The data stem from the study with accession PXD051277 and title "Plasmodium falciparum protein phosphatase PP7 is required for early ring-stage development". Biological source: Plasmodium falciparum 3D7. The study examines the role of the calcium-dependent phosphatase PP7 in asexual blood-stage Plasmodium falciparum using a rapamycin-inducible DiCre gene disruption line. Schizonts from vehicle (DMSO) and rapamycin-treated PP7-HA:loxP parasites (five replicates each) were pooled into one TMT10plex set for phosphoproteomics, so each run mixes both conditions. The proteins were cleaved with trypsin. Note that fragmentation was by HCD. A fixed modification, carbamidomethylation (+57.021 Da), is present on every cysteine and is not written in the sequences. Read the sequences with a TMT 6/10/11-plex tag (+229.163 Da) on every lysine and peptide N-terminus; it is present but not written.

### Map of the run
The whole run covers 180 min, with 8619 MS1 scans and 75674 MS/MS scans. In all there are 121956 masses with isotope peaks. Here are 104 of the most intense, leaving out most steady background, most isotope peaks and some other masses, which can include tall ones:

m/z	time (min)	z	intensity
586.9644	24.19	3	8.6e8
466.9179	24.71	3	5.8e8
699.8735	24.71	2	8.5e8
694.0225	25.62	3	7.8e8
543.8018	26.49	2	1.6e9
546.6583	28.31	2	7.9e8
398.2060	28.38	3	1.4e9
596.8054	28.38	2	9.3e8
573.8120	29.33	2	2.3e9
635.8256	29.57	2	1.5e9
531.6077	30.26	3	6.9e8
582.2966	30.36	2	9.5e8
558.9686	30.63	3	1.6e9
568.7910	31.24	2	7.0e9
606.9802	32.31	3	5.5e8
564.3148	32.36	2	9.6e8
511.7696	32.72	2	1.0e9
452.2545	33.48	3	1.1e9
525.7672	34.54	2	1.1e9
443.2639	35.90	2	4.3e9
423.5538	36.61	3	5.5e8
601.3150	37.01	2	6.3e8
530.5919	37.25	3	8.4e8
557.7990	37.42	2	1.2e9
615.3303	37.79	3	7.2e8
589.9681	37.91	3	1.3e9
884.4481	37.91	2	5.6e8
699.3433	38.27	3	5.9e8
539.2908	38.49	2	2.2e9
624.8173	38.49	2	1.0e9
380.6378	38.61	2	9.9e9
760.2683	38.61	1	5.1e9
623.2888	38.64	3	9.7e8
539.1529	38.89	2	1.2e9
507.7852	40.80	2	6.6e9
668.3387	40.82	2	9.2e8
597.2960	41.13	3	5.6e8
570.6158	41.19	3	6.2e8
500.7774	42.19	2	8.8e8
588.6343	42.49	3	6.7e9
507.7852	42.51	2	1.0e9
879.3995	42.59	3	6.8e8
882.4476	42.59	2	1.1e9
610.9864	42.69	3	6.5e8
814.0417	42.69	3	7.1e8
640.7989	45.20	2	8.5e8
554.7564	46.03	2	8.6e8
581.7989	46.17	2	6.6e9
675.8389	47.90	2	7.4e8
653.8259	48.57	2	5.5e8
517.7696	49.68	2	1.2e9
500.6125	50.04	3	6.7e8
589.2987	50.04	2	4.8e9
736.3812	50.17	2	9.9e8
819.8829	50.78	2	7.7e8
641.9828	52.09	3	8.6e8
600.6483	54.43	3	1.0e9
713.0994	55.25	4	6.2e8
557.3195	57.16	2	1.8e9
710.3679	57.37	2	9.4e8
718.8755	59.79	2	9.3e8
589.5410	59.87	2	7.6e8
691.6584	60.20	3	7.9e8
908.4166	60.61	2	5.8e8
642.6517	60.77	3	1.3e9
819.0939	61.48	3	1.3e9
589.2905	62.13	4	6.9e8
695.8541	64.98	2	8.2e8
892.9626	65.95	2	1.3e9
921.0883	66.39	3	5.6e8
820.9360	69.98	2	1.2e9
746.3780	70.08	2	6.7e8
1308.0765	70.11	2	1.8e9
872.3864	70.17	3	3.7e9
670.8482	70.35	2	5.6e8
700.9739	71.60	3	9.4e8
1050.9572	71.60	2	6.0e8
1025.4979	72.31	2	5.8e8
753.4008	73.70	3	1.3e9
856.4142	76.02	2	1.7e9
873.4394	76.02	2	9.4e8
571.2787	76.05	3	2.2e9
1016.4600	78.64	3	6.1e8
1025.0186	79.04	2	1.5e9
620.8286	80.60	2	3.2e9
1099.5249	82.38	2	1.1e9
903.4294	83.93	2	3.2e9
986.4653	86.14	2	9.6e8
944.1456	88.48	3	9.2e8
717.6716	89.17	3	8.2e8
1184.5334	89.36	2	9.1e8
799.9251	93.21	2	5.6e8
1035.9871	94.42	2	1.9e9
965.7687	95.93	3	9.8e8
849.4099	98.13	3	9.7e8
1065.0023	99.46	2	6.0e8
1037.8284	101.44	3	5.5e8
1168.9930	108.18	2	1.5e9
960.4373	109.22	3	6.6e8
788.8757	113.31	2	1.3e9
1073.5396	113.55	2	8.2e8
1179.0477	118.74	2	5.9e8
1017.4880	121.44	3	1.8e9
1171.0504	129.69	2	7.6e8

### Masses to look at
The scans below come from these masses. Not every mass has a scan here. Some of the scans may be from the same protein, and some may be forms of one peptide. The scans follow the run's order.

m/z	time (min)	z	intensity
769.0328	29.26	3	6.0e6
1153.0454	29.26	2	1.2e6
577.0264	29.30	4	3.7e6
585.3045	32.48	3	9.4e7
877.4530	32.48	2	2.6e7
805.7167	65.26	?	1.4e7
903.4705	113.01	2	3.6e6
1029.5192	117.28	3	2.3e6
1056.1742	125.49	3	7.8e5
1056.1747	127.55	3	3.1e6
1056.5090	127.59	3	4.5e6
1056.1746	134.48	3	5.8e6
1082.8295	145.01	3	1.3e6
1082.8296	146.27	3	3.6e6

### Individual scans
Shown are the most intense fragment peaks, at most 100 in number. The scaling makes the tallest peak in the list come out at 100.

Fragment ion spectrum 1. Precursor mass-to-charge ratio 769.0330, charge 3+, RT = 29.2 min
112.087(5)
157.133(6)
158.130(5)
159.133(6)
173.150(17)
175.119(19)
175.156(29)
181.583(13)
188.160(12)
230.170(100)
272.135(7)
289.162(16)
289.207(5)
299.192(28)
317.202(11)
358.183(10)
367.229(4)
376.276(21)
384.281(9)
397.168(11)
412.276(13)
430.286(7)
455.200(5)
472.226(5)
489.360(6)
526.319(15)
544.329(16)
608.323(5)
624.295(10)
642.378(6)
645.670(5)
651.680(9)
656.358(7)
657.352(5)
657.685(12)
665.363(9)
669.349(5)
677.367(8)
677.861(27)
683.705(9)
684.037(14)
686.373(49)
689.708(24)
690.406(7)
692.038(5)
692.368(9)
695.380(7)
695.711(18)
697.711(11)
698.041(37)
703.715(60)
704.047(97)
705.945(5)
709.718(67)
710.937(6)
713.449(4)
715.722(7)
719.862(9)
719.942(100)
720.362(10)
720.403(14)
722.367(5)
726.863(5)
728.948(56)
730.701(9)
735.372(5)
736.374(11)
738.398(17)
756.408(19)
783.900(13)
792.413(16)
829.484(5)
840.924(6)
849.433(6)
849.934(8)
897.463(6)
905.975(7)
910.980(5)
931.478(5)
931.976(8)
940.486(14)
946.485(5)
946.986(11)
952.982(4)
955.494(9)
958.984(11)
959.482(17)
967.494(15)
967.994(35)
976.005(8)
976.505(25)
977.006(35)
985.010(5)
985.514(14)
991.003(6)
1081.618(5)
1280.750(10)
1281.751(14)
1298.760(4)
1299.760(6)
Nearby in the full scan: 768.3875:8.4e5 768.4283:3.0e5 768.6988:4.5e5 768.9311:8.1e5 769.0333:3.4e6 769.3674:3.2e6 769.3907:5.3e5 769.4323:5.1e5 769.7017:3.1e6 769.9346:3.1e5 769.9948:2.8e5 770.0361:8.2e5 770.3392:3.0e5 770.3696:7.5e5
Sequence: S(ph)INPDNSANRKNS(ph)NR [confident, 98%]
Source protein: START domain-containing protein (PF3D7_0911100, Q8I341)
Annotation:
m/z 112.09: imm R-NH3
m/z 175.12: y1
m/z 230.17: whole tag
m/z 272.14: y2-NH3
m/z 289.16: y2
m/z 358.18: y3-H3PO4
m/z 397.17: b1
m/z 412.28: b2-H3PO4
m/z 472.23: y4-H3PO4
m/z 526.32: b3-H3PO4
m/z 624.30: b3
m/z 686.37: y10-H3PO4²⁺
m/z 736.37: prec-H3PO4³⁺
m/z 738.40: b5-H3PO4
m/z 792.41: y12-H3PO4²⁺
m/z 829.48: y5-H3PO4
m/z 849.43: y13-H3PO4²⁺
m/z 849.93: y13-H3PO4²⁺ 13C
m/z 905.98: y14-H3PO4²⁺

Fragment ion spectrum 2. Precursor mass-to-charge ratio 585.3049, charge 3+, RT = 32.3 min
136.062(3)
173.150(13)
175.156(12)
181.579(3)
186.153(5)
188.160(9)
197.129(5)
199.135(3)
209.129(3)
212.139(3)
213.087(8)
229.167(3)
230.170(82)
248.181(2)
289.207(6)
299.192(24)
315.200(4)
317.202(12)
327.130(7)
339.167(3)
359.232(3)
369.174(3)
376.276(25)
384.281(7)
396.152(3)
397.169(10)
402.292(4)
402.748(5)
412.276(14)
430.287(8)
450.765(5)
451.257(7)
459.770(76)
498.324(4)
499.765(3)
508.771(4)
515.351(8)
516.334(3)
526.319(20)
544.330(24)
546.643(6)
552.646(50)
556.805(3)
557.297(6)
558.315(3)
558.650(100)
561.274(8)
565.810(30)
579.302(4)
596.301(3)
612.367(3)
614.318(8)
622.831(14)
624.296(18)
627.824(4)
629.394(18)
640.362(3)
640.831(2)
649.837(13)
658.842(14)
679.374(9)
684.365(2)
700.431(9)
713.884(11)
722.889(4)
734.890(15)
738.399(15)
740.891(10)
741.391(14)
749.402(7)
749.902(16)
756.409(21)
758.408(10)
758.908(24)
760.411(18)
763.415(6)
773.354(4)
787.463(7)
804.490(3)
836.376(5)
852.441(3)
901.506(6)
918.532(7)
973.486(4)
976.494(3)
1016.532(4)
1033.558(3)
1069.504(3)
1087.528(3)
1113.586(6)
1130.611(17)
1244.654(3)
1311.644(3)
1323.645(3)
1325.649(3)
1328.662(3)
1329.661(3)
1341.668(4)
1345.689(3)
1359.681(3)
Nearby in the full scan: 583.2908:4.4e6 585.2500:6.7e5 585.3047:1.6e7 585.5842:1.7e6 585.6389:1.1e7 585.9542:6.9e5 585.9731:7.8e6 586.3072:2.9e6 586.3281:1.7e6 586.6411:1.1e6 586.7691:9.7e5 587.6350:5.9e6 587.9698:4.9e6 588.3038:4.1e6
Sequence: S(ph)INPDNSANRK [confident, 99%]
Source protein: START domain-containing protein (PF3D7_0911100, Q8I341)
Annotation:
m/z 213.09: int PD
m/z 230.17: whole tag
m/z 315.20: y3-NH3²⁺
m/z 327.13: int NPD
m/z 359.23: y4²⁺
m/z 369.17: a1
m/z 376.28: y1
m/z 397.17: b1
m/z 402.75: y5²⁺
m/z 412.28: b2-H3PO4
m/z 450.77: y6-H2O²⁺
m/z 451.26: y6-NH3²⁺
m/z 459.77: y6²⁺
m/z 508.77: y7-NH3²⁺
m/z 515.35: y2-NH3
m/z 526.32: b3-H3PO4
m/z 552.65: prec-H3PO4³⁺
m/z 556.81: y8-H2O²⁺
m/z 557.30: y8-NH3²⁺
m/z 565.81: y8²⁺
m/z 579.30: prec-H2O³⁺
m/z 596.30: a3
m/z 614.32: y9-NH3²⁺
m/z 622.83: y9²⁺
m/z 624.30: b3
m/z 629.39: y3-NH3
m/z 640.83: b10-H3PO4²⁺
m/z 679.37: y10²⁺
m/z 700.43: y4-NH3
m/z 738.40: b5-H3PO4
m/z 787.46: y5-NH3
m/z 804.49: y5
m/z 836.38: b5
m/z 852.44: b6-H3PO4
m/z 901.51: y6-NH3
m/z 918.53: y6
m/z 1016.53: y7-NH3
m/z 1033.56: y7
m/z 1113.59: y8-NH3
m/z 1130.61: y8
m/z 1244.65: y9

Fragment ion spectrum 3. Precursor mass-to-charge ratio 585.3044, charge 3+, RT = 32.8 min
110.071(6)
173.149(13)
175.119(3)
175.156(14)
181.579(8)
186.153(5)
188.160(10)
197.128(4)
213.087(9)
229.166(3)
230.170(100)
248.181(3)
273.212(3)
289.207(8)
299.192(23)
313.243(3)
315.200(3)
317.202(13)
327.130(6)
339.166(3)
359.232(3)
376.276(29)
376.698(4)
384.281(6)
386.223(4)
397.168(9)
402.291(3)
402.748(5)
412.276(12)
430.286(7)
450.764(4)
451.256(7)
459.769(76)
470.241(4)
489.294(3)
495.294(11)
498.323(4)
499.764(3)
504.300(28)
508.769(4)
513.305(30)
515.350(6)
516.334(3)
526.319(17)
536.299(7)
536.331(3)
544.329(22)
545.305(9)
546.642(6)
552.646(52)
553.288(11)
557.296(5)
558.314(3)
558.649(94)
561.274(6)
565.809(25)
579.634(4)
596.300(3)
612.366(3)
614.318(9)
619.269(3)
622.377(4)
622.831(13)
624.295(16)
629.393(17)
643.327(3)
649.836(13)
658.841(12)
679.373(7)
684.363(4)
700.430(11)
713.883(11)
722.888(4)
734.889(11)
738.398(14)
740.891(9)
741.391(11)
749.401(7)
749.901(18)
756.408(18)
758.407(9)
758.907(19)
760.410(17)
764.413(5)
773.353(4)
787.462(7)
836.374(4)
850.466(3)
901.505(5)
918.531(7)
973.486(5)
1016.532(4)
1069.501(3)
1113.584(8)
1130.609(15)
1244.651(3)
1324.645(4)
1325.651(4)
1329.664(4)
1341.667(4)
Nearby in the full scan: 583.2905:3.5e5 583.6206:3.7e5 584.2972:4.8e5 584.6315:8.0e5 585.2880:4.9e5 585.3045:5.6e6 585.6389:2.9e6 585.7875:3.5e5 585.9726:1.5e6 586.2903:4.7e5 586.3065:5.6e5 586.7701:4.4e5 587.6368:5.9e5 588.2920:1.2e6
The same precursor as scan 2. Shared peaks include scan 2's y5²⁺, y6, y6²⁺, y8, y8²⁺, y9, y9²⁺ and y10²⁺.
Sequence: S(ph)INPDNSANRK [confident, 99%]
Source protein: START domain-containing protein (PF3D7_0911100, Q8I341)
Annotation:
m/z 230.17: whole tag
m/z 315.20: y3-NH3²⁺
m/z 327.13: int NPD
m/z 359.23: y4²⁺
m/z 376.28: y1
m/z 397.17: b1
m/z 402.75: y5²⁺
m/z 412.28: b2-H3PO4
m/z 450.76: y6-H2O²⁺
m/z 451.26: y6-NH3²⁺
m/z 459.77: y6²⁺
m/z 508.77: y7-NH3²⁺
m/z 515.35: y2-NH3
m/z 526.32: b3-H3PO4
m/z 552.65: prec-H3PO4³⁺
m/z 557.30: y8-NH3²⁺
m/z 565.81: y8²⁺
m/z 579.63: prec-NH3³⁺
m/z 596.30: a3
m/z 614.32: y9-NH3²⁺
m/z 622.83: y9²⁺
m/z 624.30: b3
m/z 629.39: y3-NH3
m/z 679.37: y10²⁺
m/z 700.43: y4-NH3
m/z 738.40: b5-H3PO4
m/z 787.46: y5-NH3
m/z 836.37: b5
m/z 901.51: y6-NH3
m/z 918.53: y6
m/z 1016.53: y7-NH3
m/z 1113.58: y8-NH3
m/z 1130.61: y8
m/z 1244.65: y9

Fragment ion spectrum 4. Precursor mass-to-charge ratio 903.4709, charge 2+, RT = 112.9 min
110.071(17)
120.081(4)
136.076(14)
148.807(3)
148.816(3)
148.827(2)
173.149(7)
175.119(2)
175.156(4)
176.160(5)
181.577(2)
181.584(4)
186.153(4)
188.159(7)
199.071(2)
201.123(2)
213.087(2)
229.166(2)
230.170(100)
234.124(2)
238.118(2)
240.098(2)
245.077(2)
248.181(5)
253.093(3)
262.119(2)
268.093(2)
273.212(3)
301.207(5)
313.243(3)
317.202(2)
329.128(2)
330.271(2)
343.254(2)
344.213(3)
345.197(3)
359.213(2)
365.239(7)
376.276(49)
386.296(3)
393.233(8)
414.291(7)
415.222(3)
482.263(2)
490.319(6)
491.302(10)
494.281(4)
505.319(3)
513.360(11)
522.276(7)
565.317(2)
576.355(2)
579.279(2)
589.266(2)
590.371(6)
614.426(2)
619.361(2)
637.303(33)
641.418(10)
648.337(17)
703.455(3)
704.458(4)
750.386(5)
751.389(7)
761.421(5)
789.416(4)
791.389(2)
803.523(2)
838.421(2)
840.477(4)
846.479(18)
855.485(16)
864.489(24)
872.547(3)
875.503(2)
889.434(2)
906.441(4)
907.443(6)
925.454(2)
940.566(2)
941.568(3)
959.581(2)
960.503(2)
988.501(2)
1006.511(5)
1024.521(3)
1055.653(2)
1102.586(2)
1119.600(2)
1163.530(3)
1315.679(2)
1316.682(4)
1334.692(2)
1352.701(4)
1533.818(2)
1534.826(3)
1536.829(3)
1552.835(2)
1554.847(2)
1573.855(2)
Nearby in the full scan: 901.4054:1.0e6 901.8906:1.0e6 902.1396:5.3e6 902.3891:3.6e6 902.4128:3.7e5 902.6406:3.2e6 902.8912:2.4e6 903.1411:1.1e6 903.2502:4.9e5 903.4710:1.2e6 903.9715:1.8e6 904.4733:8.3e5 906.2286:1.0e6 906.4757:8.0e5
Sequence: YEDISS(ph)VIVDK [possible, 50%]; or YEDIS(ph)SVIVDK [possible, 50%]
Source protein: START domain-containing protein (PF3D7_0911100, Q8I341)
Annotation for the first candidate:
m/z 136.08: imm Y
m/z 230.17: whole tag
m/z 365.24: a1
m/z 376.28: y1
m/z 393.23: b1
m/z 491.30: y2
m/z 494.28: a2
m/z 522.28: b2
m/z 590.37: y3
m/z 637.30: b3
m/z 703.46: y4
m/z 750.39: b4
m/z 906.44: b6-H3PO4

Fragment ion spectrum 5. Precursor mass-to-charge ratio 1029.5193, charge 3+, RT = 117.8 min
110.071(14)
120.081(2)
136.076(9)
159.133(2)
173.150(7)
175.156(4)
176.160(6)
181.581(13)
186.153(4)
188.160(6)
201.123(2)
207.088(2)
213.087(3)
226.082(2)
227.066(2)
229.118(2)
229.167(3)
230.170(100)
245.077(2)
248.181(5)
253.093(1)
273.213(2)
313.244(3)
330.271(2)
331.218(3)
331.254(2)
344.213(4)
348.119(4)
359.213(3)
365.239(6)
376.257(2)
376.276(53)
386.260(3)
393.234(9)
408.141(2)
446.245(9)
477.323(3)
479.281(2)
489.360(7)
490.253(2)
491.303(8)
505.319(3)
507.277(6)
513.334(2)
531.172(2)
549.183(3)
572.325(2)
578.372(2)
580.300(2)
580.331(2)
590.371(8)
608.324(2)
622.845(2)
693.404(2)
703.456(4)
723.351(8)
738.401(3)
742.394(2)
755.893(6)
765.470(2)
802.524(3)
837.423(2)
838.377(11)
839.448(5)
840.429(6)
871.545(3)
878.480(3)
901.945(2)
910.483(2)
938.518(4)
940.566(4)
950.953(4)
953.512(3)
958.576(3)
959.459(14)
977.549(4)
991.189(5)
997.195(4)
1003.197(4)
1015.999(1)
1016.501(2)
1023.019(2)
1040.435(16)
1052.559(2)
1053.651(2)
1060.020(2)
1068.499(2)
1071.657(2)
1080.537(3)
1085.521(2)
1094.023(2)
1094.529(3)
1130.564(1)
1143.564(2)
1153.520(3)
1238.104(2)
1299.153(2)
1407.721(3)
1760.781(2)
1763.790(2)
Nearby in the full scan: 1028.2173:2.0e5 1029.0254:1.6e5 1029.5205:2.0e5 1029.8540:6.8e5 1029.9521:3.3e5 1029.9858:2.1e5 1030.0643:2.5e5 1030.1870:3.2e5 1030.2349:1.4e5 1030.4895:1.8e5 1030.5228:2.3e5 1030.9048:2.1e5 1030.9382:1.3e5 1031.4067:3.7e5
Sequence: YNTDDSDIKYEDISS(ph)VIVDK [likely, 75%]; or YNTDDSDIKYEDIS(ph)SVIVDK [unlikely, 25%]
Source protein: START domain-containing protein (PF3D7_0911100, Q8I341)
Annotation for the first candidate:
m/z 136.08: imm Y
m/z 230.17: whole tag
m/z 365.24: a1
m/z 376.28: y1
m/z 393.23: b1
m/z 408.14: int YED
m/z 479.28: a2
m/z 490.25: b2-NH3
m/z 491.30: y2
m/z 507.28: b2
m/z 580.33: a3
m/z 590.37: y3
m/z 608.32: b3
m/z 703.46: y4
m/z 723.35: b4
m/z 755.89: b9²⁺
m/z 802.52: y5
m/z 837.42: b10²⁺
m/z 838.38: b5
m/z 871.55: y6-H3PO4
m/z 901.95: b11²⁺
m/z 950.95: b12-NH3²⁺
m/z 958.58: y7-H3PO4
m/z 959.46: b12²⁺
m/z 1016.00: b13²⁺
m/z 1016.50: b13²⁺ 13C
m/z 1040.44: b7
m/z 1071.66: y8-H3PO4
m/z 1094.02: b15-H3PO4²⁺
m/z 1094.53: b15-H3PO4²⁺ 13C
m/z 1143.56: b16-H3PO4²⁺
m/z 1153.52: b8

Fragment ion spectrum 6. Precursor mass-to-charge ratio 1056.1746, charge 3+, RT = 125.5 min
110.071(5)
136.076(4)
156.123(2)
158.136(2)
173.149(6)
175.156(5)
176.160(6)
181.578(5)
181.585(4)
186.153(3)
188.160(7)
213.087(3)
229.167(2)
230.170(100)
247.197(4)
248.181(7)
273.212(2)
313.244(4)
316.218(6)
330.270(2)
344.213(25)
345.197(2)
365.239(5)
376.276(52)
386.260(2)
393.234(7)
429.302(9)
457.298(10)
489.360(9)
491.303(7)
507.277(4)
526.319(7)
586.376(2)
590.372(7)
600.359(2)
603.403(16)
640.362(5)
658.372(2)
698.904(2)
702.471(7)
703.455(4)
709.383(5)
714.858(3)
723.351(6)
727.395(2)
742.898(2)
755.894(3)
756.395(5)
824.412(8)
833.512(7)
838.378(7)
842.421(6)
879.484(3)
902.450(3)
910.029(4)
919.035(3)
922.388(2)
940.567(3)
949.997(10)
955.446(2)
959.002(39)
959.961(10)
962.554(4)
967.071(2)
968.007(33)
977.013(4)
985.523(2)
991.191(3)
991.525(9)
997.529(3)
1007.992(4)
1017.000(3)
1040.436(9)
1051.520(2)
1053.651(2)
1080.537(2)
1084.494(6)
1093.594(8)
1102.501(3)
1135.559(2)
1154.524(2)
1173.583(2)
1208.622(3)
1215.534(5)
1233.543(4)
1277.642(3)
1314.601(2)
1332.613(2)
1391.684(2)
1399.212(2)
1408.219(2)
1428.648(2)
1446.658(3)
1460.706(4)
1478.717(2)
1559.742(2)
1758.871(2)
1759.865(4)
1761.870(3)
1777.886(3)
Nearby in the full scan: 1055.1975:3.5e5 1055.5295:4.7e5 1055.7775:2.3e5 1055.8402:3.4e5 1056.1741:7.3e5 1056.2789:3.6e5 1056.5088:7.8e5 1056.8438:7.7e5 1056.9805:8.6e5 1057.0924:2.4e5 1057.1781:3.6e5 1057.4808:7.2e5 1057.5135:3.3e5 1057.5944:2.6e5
Sequence: YNTDDSDIKYEDIS(ph)S(ph)VIVDK [possible, 50%]; or YNTDDSDIKY(ph)EDISS(ph)VIVDK [unlikely, 25%]; or YNTDDSDIKY(ph)EDIS(ph)SVIVDK [unlikely, 25%]
Source protein: START domain-containing protein (PF3D7_0911100, Q8I341)
Annotation for the first candidate:
m/z 136.08: imm Y
m/z 230.17: whole tag
m/z 365.24: a1
m/z 376.28: y1
m/z 393.23: b1
m/z 491.30: y2
m/z 507.28: b2
m/z 590.37: y3
m/z 703.46: y4
m/z 723.35: b4
m/z 755.89: b9²⁺
m/z 756.40: b9²⁺ 13C
m/z 838.38: b5
m/z 1040.44: b7

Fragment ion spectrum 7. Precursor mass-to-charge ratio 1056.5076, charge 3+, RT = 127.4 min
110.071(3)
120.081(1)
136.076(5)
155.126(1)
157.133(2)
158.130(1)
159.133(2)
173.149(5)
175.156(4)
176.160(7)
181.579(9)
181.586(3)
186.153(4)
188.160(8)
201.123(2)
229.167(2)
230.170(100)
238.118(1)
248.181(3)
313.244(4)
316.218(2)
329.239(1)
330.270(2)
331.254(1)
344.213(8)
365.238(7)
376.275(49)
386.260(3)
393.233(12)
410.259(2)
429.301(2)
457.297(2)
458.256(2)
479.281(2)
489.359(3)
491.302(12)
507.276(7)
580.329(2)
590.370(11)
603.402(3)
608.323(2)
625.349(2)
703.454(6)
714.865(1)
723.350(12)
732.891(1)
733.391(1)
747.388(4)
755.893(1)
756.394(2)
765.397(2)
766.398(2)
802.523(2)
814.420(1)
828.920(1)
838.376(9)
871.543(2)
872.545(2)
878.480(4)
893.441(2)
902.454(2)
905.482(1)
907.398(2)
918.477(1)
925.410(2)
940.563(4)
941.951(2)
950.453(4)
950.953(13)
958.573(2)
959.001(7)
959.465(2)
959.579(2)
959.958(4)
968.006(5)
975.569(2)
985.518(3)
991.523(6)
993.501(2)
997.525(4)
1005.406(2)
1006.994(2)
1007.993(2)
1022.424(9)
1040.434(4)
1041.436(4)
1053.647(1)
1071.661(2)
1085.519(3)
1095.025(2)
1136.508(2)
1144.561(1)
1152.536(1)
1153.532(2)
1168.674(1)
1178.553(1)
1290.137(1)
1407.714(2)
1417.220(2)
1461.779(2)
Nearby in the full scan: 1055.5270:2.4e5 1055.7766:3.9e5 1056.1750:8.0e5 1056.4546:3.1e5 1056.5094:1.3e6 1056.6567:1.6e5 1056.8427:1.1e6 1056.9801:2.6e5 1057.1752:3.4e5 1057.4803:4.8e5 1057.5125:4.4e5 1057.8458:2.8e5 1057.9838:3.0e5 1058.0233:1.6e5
Sequence: YNTDDSDIKY(ph)EDISS(ph)VIVDK picked at isotope +1 [likely, 65%]; or YNTDDSDIKY(ph)EDIS(ph)SVIVDK picked at isotope +1 [unlikely, 20%]; or YNTDDSDIKYEDIS(ph)S(ph)VIVDK picked at isotope +1 [unlikely, 10%]
Source protein: START domain-containing protein (PF3D7_0911100, Q8I341)
Annotation for the first candidate:
m/z 136.08: imm Y
m/z 230.17: whole tag
m/z 365.24: a1
m/z 376.28: y1
m/z 393.23: b1
m/z 479.28: a2
m/z 491.30: y2
m/z 507.28: b2
m/z 580.33: a3
m/z 590.37: y3
m/z 608.32: b3
m/z 703.45: y4
m/z 723.35: b4
m/z 755.89: b9²⁺
m/z 756.39: b9²⁺ 13C
m/z 802.52: y5
m/z 838.38: b5
m/z 871.54: y6-H3PO4
m/z 872.55: y6-H3PO4 13C
m/z 907.40: b6-H2O
m/z 925.41: b6
m/z 958.57: y7-H3PO4
m/z 959.58: y7-H3PO4 13C
m/z 1022.42: b7-H2O
m/z 1040.43: b7
m/z 1041.44: b7 13C
m/z 1071.66: y8-H3PO4

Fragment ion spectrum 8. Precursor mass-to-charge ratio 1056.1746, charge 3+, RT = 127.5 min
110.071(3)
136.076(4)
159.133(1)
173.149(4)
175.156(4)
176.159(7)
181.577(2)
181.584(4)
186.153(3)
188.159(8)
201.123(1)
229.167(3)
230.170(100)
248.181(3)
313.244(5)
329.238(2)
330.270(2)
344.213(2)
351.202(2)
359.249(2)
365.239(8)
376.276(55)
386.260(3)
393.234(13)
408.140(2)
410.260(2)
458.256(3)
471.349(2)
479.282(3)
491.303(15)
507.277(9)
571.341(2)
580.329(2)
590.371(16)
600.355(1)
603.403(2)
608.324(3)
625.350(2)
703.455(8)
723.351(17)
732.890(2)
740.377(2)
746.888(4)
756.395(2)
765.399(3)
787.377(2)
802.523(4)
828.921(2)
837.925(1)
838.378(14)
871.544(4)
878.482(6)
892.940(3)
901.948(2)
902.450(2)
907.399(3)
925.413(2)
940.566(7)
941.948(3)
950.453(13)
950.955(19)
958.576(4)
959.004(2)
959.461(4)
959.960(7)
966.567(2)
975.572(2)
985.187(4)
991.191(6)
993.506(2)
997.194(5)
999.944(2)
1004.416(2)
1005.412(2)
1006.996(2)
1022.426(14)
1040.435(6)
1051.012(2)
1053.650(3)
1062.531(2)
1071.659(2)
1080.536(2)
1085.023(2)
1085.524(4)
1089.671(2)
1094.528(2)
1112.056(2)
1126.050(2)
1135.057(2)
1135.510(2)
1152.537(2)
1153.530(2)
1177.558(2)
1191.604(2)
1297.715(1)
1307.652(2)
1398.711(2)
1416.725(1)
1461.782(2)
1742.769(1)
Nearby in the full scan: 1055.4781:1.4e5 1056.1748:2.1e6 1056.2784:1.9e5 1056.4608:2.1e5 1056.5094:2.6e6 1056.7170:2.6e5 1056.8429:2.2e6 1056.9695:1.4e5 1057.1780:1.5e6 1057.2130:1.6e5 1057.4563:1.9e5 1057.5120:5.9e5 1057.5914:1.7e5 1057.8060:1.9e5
Sequence: YNTDDS(ph)DIKYEDISS(ph)VIVDK [probable, 85%]; or YNTDDS(ph)DIKYEDIS(ph)SVIVDK [unlikely, 10%]
Source protein: START domain-containing protein (PF3D7_0911100, Q8I341)
Annotation for the first candidate:
m/z 136.08: imm Y
m/z 201.12: int IS
m/z 230.17: whole tag
m/z 359.25: y1-NH3
m/z 365.24: a1
m/z 376.28: y1
m/z 393.23: b1
m/z 408.14: int YED
m/z 471.35: int IK
m/z 479.28: a2
m/z 491.30: y2
m/z 507.28: b2
m/z 580.33: a3
m/z 590.37: y3
m/z 608.32: b3
m/z 703.46: y4
m/z 723.35: b4
m/z 746.89: b9-H3PO4²⁺
m/z 765.40: int KYED
m/z 802.52: y5
m/z 838.38: b5
m/z 871.54: y6-H3PO4
m/z 892.94: b11-H3PO4²⁺
m/z 907.40: b6-H3PO4
m/z 950.45: b12-H3PO4²⁺
m/z 950.96: b12-H3PO4²⁺ 13C
m/z 958.58: y7-H3PO4
m/z 959.00: y12-NH3²⁺
m/z 1007.00: b13-H3PO4²⁺
m/z 1022.43: b7-H3PO4
m/z 1071.66: y8-H3PO4
m/z 1135.51: b8-H3PO4

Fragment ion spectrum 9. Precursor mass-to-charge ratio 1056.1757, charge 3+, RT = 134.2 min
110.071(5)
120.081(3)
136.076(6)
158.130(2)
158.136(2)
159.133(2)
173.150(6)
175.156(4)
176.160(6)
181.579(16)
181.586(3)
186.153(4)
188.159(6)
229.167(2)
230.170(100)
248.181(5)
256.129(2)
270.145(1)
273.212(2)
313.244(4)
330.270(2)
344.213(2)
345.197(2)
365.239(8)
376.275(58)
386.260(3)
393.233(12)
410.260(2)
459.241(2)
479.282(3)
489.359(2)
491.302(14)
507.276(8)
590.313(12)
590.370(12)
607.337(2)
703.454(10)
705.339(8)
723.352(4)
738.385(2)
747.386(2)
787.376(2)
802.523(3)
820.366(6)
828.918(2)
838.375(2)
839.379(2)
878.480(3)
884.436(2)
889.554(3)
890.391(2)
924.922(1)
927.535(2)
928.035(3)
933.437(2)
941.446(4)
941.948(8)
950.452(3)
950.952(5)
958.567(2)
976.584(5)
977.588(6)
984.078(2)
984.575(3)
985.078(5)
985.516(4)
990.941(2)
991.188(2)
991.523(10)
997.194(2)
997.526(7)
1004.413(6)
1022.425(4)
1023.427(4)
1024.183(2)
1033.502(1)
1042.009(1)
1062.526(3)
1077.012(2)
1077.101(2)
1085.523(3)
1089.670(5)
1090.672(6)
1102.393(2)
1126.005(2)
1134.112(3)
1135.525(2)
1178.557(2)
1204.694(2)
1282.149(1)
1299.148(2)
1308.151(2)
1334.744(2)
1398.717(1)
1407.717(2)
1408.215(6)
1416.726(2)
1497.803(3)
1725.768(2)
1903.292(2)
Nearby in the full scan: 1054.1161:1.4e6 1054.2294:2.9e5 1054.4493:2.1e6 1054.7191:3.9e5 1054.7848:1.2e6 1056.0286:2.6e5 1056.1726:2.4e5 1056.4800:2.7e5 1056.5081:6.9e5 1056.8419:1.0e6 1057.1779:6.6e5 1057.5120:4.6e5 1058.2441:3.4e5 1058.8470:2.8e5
Sequence: YNTDDS(ph)DIKY(ph)EDISSVIVDK [possible, 50%]; or YNT(ph)DDS(ph)DIKYEDISSVIVDK [unlikely, 30%]; or YNT(ph)DDSDIKY(ph)EDISSVIVDK [unlikely, 15%]
Source protein: START domain-containing protein (PF3D7_0911100, Q8I341)
Annotation for the first candidate:
m/z 136.08: imm Y
m/z 230.17: whole tag
m/z 365.24: a1
m/z 376.28: y1
m/z 393.23: b1
m/z 479.28: a2
m/z 491.30: y2
m/z 507.28: b2
m/z 590.31: b3-H2O
m/z 590.37: y3
m/z 703.45: y4
m/z 705.34: b4-H2O
m/z 723.35: b4
m/z 802.52: y5
m/z 820.37: b5-H2O
m/z 838.38: b5
m/z 889.55: y6
m/z 958.57: y7-H2O
m/z 976.58: y7
m/z 1022.43: b7-H3PO4
m/z 1023.43: b7-H3PO4 13C
m/z 1089.67: y8
m/z 1090.67: y8 13C
m/z 1102.39: b7-H2O
m/z 1204.69: y9

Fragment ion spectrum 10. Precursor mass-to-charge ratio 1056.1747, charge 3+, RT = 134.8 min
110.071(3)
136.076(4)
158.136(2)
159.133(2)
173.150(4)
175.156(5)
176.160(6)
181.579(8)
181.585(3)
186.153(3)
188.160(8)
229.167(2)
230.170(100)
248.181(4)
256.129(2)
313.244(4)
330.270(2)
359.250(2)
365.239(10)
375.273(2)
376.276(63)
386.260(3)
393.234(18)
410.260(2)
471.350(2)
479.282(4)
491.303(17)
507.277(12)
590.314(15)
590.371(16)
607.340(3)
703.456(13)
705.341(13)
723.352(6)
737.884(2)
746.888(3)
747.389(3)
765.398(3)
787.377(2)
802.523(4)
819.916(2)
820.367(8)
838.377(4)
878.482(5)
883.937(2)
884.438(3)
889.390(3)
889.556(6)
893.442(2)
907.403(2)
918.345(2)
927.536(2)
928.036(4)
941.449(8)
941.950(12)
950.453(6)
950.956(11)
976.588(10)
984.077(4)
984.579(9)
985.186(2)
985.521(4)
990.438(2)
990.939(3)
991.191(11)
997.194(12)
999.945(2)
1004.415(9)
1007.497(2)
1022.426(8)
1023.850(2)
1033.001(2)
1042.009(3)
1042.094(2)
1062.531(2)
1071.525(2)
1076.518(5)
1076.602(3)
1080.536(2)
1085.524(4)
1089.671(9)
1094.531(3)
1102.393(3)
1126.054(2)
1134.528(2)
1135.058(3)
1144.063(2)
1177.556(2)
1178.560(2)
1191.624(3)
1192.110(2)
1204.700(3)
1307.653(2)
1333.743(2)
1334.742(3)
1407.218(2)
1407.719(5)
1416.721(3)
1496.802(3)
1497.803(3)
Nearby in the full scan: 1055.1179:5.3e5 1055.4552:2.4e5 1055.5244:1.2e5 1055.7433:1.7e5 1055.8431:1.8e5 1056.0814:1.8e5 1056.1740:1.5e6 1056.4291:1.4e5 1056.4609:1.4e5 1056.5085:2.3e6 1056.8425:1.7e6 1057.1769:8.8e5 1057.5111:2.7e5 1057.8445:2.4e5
Sequence: YNT(ph)DDSDIKY(ph)EDISSVIVDK [possible, 40%]; or YNT(ph)DDS(ph)DIKYEDISSVIVDK [unlikely, 35%]; or YNTDDS(ph)DIKY(ph)EDISSVIVDK [unlikely, 25%]
Source protein: START domain-containing protein (PF3D7_0911100, Q8I341)
Annotation for the first candidate:
m/z 136.08: imm Y
m/z 230.17: whole tag
m/z 359.25: y1-NH3
m/z 365.24: a1
m/z 376.28: y1
m/z 393.23: b1
m/z 471.35: int IK
m/z 479.28: a2
m/z 491.30: y2
m/z 507.28: b2
m/z 590.31: b3-H3PO4
m/z 590.37: y3
m/z 703.46: y4
m/z 705.34: b4-H3PO4
m/z 746.89: b9-H3PO4²⁺
m/z 747.39: b9-H3PO4²⁺ 13C
m/z 802.52: y5
m/z 820.37: b5-H3PO4
m/z 889.56: y6
m/z 907.40: b6-H3PO4
m/z 918.35: b5
m/z 976.59: y7
m/z 990.44: b12-H3PO4²⁺
m/z 990.94: b12-H3PO4²⁺ 13C
m/z 1022.43: b7-H3PO4
m/z 1089.67: y8
m/z 1102.39: b7-H2O
m/z 1204.70: y9
m/z 1333.74: y10
m/z 1334.74: y10 13C

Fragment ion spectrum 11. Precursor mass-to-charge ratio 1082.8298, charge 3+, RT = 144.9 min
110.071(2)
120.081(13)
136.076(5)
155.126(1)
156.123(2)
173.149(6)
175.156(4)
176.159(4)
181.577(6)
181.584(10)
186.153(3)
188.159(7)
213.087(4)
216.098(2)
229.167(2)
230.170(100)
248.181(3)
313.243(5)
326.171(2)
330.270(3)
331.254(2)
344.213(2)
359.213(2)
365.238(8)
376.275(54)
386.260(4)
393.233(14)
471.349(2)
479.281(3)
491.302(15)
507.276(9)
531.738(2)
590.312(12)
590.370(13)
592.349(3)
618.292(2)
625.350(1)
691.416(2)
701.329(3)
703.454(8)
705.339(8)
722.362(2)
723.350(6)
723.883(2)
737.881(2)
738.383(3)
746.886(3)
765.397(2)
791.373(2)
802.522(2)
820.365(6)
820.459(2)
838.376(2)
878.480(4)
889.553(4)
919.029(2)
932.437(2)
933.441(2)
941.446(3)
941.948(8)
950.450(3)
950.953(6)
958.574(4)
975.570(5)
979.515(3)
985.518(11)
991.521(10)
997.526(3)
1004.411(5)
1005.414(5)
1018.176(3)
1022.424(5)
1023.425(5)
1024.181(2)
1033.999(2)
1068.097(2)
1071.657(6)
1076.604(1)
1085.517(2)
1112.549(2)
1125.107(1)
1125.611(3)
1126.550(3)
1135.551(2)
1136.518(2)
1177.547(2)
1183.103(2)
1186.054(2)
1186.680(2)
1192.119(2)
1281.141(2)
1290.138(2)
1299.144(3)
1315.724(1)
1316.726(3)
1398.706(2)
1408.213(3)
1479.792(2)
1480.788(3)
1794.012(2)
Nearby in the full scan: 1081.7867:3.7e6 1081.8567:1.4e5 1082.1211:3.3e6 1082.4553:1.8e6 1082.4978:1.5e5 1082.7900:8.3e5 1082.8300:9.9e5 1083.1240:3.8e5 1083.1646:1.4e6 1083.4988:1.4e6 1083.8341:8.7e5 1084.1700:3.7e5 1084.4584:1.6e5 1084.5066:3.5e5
Relative to scan 8, this peptide measures about 79.97 Da heavier. The peaks in common include scan 8's b2, b4, b5, y1, y2, y3, y4 and y5.
Sequence: YNTDDS(ph)DIKY(ph)EDIS(ph)SVIVDK [probable, 90%]
Source protein: START domain-containing protein (PF3D7_0911100, Q8I341)
Annotation:
m/z 136.08: imm Y
m/z 230.17: whole tag
m/z 365.24: a1
m/z 376.28: y1
m/z 393.23: b1
m/z 479.28: a2
m/z 491.30: y2
m/z 507.28: b2
m/z 590.31: b3-H2O
m/z 590.37: y3
m/z 703.45: y4
m/z 705.34: b4-H2O
m/z 723.35: b4
m/z 746.89: b9-H3PO4²⁺
m/z 802.52: y5
m/z 820.37: b5-H2O
m/z 838.38: b5
m/z 889.55: y6
m/z 958.57: y7-H3PO4
m/z 1022.42: b7-H3PO4
m/z 1023.43: b7-H3PO4 13C
m/z 1071.66: y8-H3PO4
m/z 1112.55: y14-H2O²⁺
m/z 1186.68: y9-H3PO4
m/z 1315.72: y10-H3PO4

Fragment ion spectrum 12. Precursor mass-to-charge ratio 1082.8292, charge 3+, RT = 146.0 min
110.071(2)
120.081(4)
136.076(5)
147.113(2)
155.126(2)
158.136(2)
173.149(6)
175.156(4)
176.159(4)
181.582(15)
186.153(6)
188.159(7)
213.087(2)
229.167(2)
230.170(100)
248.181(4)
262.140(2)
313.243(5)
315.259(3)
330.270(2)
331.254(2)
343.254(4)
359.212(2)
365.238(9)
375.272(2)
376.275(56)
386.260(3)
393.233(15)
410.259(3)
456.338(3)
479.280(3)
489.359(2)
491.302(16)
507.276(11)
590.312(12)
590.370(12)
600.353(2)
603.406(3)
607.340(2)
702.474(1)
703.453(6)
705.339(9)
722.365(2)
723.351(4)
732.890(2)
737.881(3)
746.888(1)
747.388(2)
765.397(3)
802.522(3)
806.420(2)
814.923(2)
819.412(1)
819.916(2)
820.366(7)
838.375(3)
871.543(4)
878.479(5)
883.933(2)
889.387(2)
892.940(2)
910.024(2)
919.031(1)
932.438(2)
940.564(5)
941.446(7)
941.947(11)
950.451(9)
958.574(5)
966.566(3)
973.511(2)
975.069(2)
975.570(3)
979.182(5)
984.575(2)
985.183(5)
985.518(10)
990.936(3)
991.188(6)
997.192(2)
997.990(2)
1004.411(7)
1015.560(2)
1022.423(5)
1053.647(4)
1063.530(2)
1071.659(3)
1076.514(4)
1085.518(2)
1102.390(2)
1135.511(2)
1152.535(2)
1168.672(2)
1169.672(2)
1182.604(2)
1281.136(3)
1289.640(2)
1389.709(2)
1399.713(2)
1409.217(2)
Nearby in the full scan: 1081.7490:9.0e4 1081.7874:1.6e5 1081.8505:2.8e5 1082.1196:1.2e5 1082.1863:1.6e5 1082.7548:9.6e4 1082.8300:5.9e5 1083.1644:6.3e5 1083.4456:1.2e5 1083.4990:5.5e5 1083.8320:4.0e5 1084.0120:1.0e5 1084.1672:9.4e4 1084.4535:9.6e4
Sequence: YNTDDS(ph)DIKY(ph)EDISS(ph)VIVDK [possible, 40%]; or YNTDDS(ph)DIKYEDIS(ph)S(ph)VIVDK [unlikely, 20%]; or YNT(ph)DDSDIKY(ph)EDISS(ph)VIVDK [unlikely, 10%]; or YNTDDS(ph)DIKY(ph)EDIS(ph)SVIVDK [unlikely, 10%]
Source protein: START domain-containing protein (PF3D7_0911100, Q8I341)
Annotation for the first candidate:
m/z 136.08: imm Y
m/z 230.17: whole tag
m/z 365.24: a1
m/z 376.28: y1
m/z 393.23: b1
m/z 479.28: a2
m/z 491.30: y2
m/z 507.28: b2
m/z 590.31: b3-H2O
m/z 590.37: y3
m/z 703.45: y4
m/z 705.34: b4-H2O
m/z 723.35: b4
m/z 746.89: b9-H3PO4²⁺
m/z 747.39: b9-H3PO4²⁺ 13C
m/z 802.52: y5
m/z 820.37: b5-H2O
m/z 838.38: b5
m/z 871.54: y6-H3PO4
m/z 958.57: y7-H3PO4
m/z 1022.42: b7-H3PO4
m/z 1071.66: y8-H3PO4
m/z 1102.39: b7-H2O
m/z 1135.51: b8-H3PO4

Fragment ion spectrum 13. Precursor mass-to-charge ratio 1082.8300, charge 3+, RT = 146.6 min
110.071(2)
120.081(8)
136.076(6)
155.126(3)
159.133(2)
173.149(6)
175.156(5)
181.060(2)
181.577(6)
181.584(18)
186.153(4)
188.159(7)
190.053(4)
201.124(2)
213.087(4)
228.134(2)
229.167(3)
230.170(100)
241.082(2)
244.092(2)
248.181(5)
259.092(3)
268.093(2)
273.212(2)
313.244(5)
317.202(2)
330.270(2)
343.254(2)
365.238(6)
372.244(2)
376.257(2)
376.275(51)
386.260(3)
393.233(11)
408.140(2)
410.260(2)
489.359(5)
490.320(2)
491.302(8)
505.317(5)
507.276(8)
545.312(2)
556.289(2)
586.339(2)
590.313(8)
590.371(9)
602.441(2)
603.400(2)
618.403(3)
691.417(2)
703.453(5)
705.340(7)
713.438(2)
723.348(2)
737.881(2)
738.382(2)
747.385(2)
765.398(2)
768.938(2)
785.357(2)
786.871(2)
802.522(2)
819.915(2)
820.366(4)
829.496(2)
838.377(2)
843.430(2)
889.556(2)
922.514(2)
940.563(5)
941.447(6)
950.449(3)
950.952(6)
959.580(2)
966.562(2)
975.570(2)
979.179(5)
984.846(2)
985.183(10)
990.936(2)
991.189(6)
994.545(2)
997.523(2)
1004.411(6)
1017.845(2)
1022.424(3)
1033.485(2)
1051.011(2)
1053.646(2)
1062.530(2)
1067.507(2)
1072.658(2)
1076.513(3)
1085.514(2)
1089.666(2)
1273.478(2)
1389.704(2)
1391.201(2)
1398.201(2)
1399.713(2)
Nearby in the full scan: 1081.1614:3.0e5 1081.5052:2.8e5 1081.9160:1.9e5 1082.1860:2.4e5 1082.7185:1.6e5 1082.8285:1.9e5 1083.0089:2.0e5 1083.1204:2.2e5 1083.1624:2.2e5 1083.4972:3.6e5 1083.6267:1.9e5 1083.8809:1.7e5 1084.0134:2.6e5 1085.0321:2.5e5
Sequence: YNTDDS(ph)DIKY(ph)EDIS(ph)SVIVDK [unlikely, 35%]; or YNTDDS(ph)DIKYEDIS(ph)S(ph)VIVDK [unlikely, 25%]; or YNT(ph)DDS(ph)DIKY(ph)EDISSVIVDK [unlikely, 20%]; or YNT(ph)DDS(ph)DIKYEDIS(ph)SVIVDK [unlikely, 5%]
Source protein: START domain-containing protein (PF3D7_0911100, Q8I341)
Annotation for the first candidate:
m/z 136.08: imm Y
m/z 230.17: whole tag
m/z 365.24: a1
m/z 376.28: y1
m/z 393.23: b1
m/z 491.30: y2
m/z 507.28: b2
m/z 590.31: b3-H2O
m/z 590.37: y3
m/z 703.45: y4
m/z 705.34: b4-H2O
m/z 723.35: b4
m/z 786.87: b9-H2O²⁺
m/z 802.52: y5
m/z 820.37: b5-H2O
m/z 838.38: b5
m/z 889.56: y6
m/z 1022.42: b7-H3PO4

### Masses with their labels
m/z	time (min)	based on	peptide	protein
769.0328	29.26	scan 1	S(ph)INPDNSANRKNS(ph)NR	START domain-containing protein (Q8I341)
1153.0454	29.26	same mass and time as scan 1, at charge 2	S(ph)INPDNSANRKNS(ph)NR	START domain-containing protein (Q8I341)
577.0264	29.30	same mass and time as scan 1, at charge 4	S(ph)INPDNSANRKNS(ph)NR	START domain-containing protein (Q8I341)
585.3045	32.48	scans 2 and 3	S(ph)INPDNSANRK	START domain-containing protein (Q8I341)
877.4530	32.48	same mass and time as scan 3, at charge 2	S(ph)INPDNSANRK	START domain-containing protein (Q8I341)
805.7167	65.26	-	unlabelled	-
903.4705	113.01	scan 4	YEDISS(ph)VIVDK (site uncertain)	START domain-containing protein (Q8I341)
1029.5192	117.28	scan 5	YNTDDSDIKYEDISS(ph)VIVDK (site uncertain)	START domain-containing protein (Q8I341)
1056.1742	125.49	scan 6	YNTDDSDIKYEDIS(ph)S(ph)VIVDK (site uncertain)	START domain-containing protein (Q8I341)
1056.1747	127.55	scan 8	YNTDDS(ph)DIKYEDISS(ph)VIVDK (site uncertain)	START domain-containing protein (Q8I341)
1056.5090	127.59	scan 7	YNTDDSDIKY(ph)EDISS(ph)VIVDK picked at isotope +1 (site uncertain)	START domain-containing protein (Q8I341)
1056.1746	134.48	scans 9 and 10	YNTDDS(ph)DIKY(ph)EDISSVIVDK (site uncertain)	START domain-containing protein (Q8I341)
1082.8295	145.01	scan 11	YNTDDS(ph)DIKY(ph)EDIS(ph)SVIVDK	START domain-containing protein (Q8I341)
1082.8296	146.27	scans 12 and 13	YNTDDS(ph)DIKY(ph)EDISS(ph)VIVDK (site uncertain)	START domain-containing protein (Q8I341)

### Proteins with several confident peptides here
- Scans 1, 2, 3, 4, 5, 6, 7, 8, 9, 10, 11, 12 and 13: 4 peptides of START domain-containing protein (PF3D7_0911100, Q8I341). These scans cover residues 803-822 and 845-859 of its 1165 residues.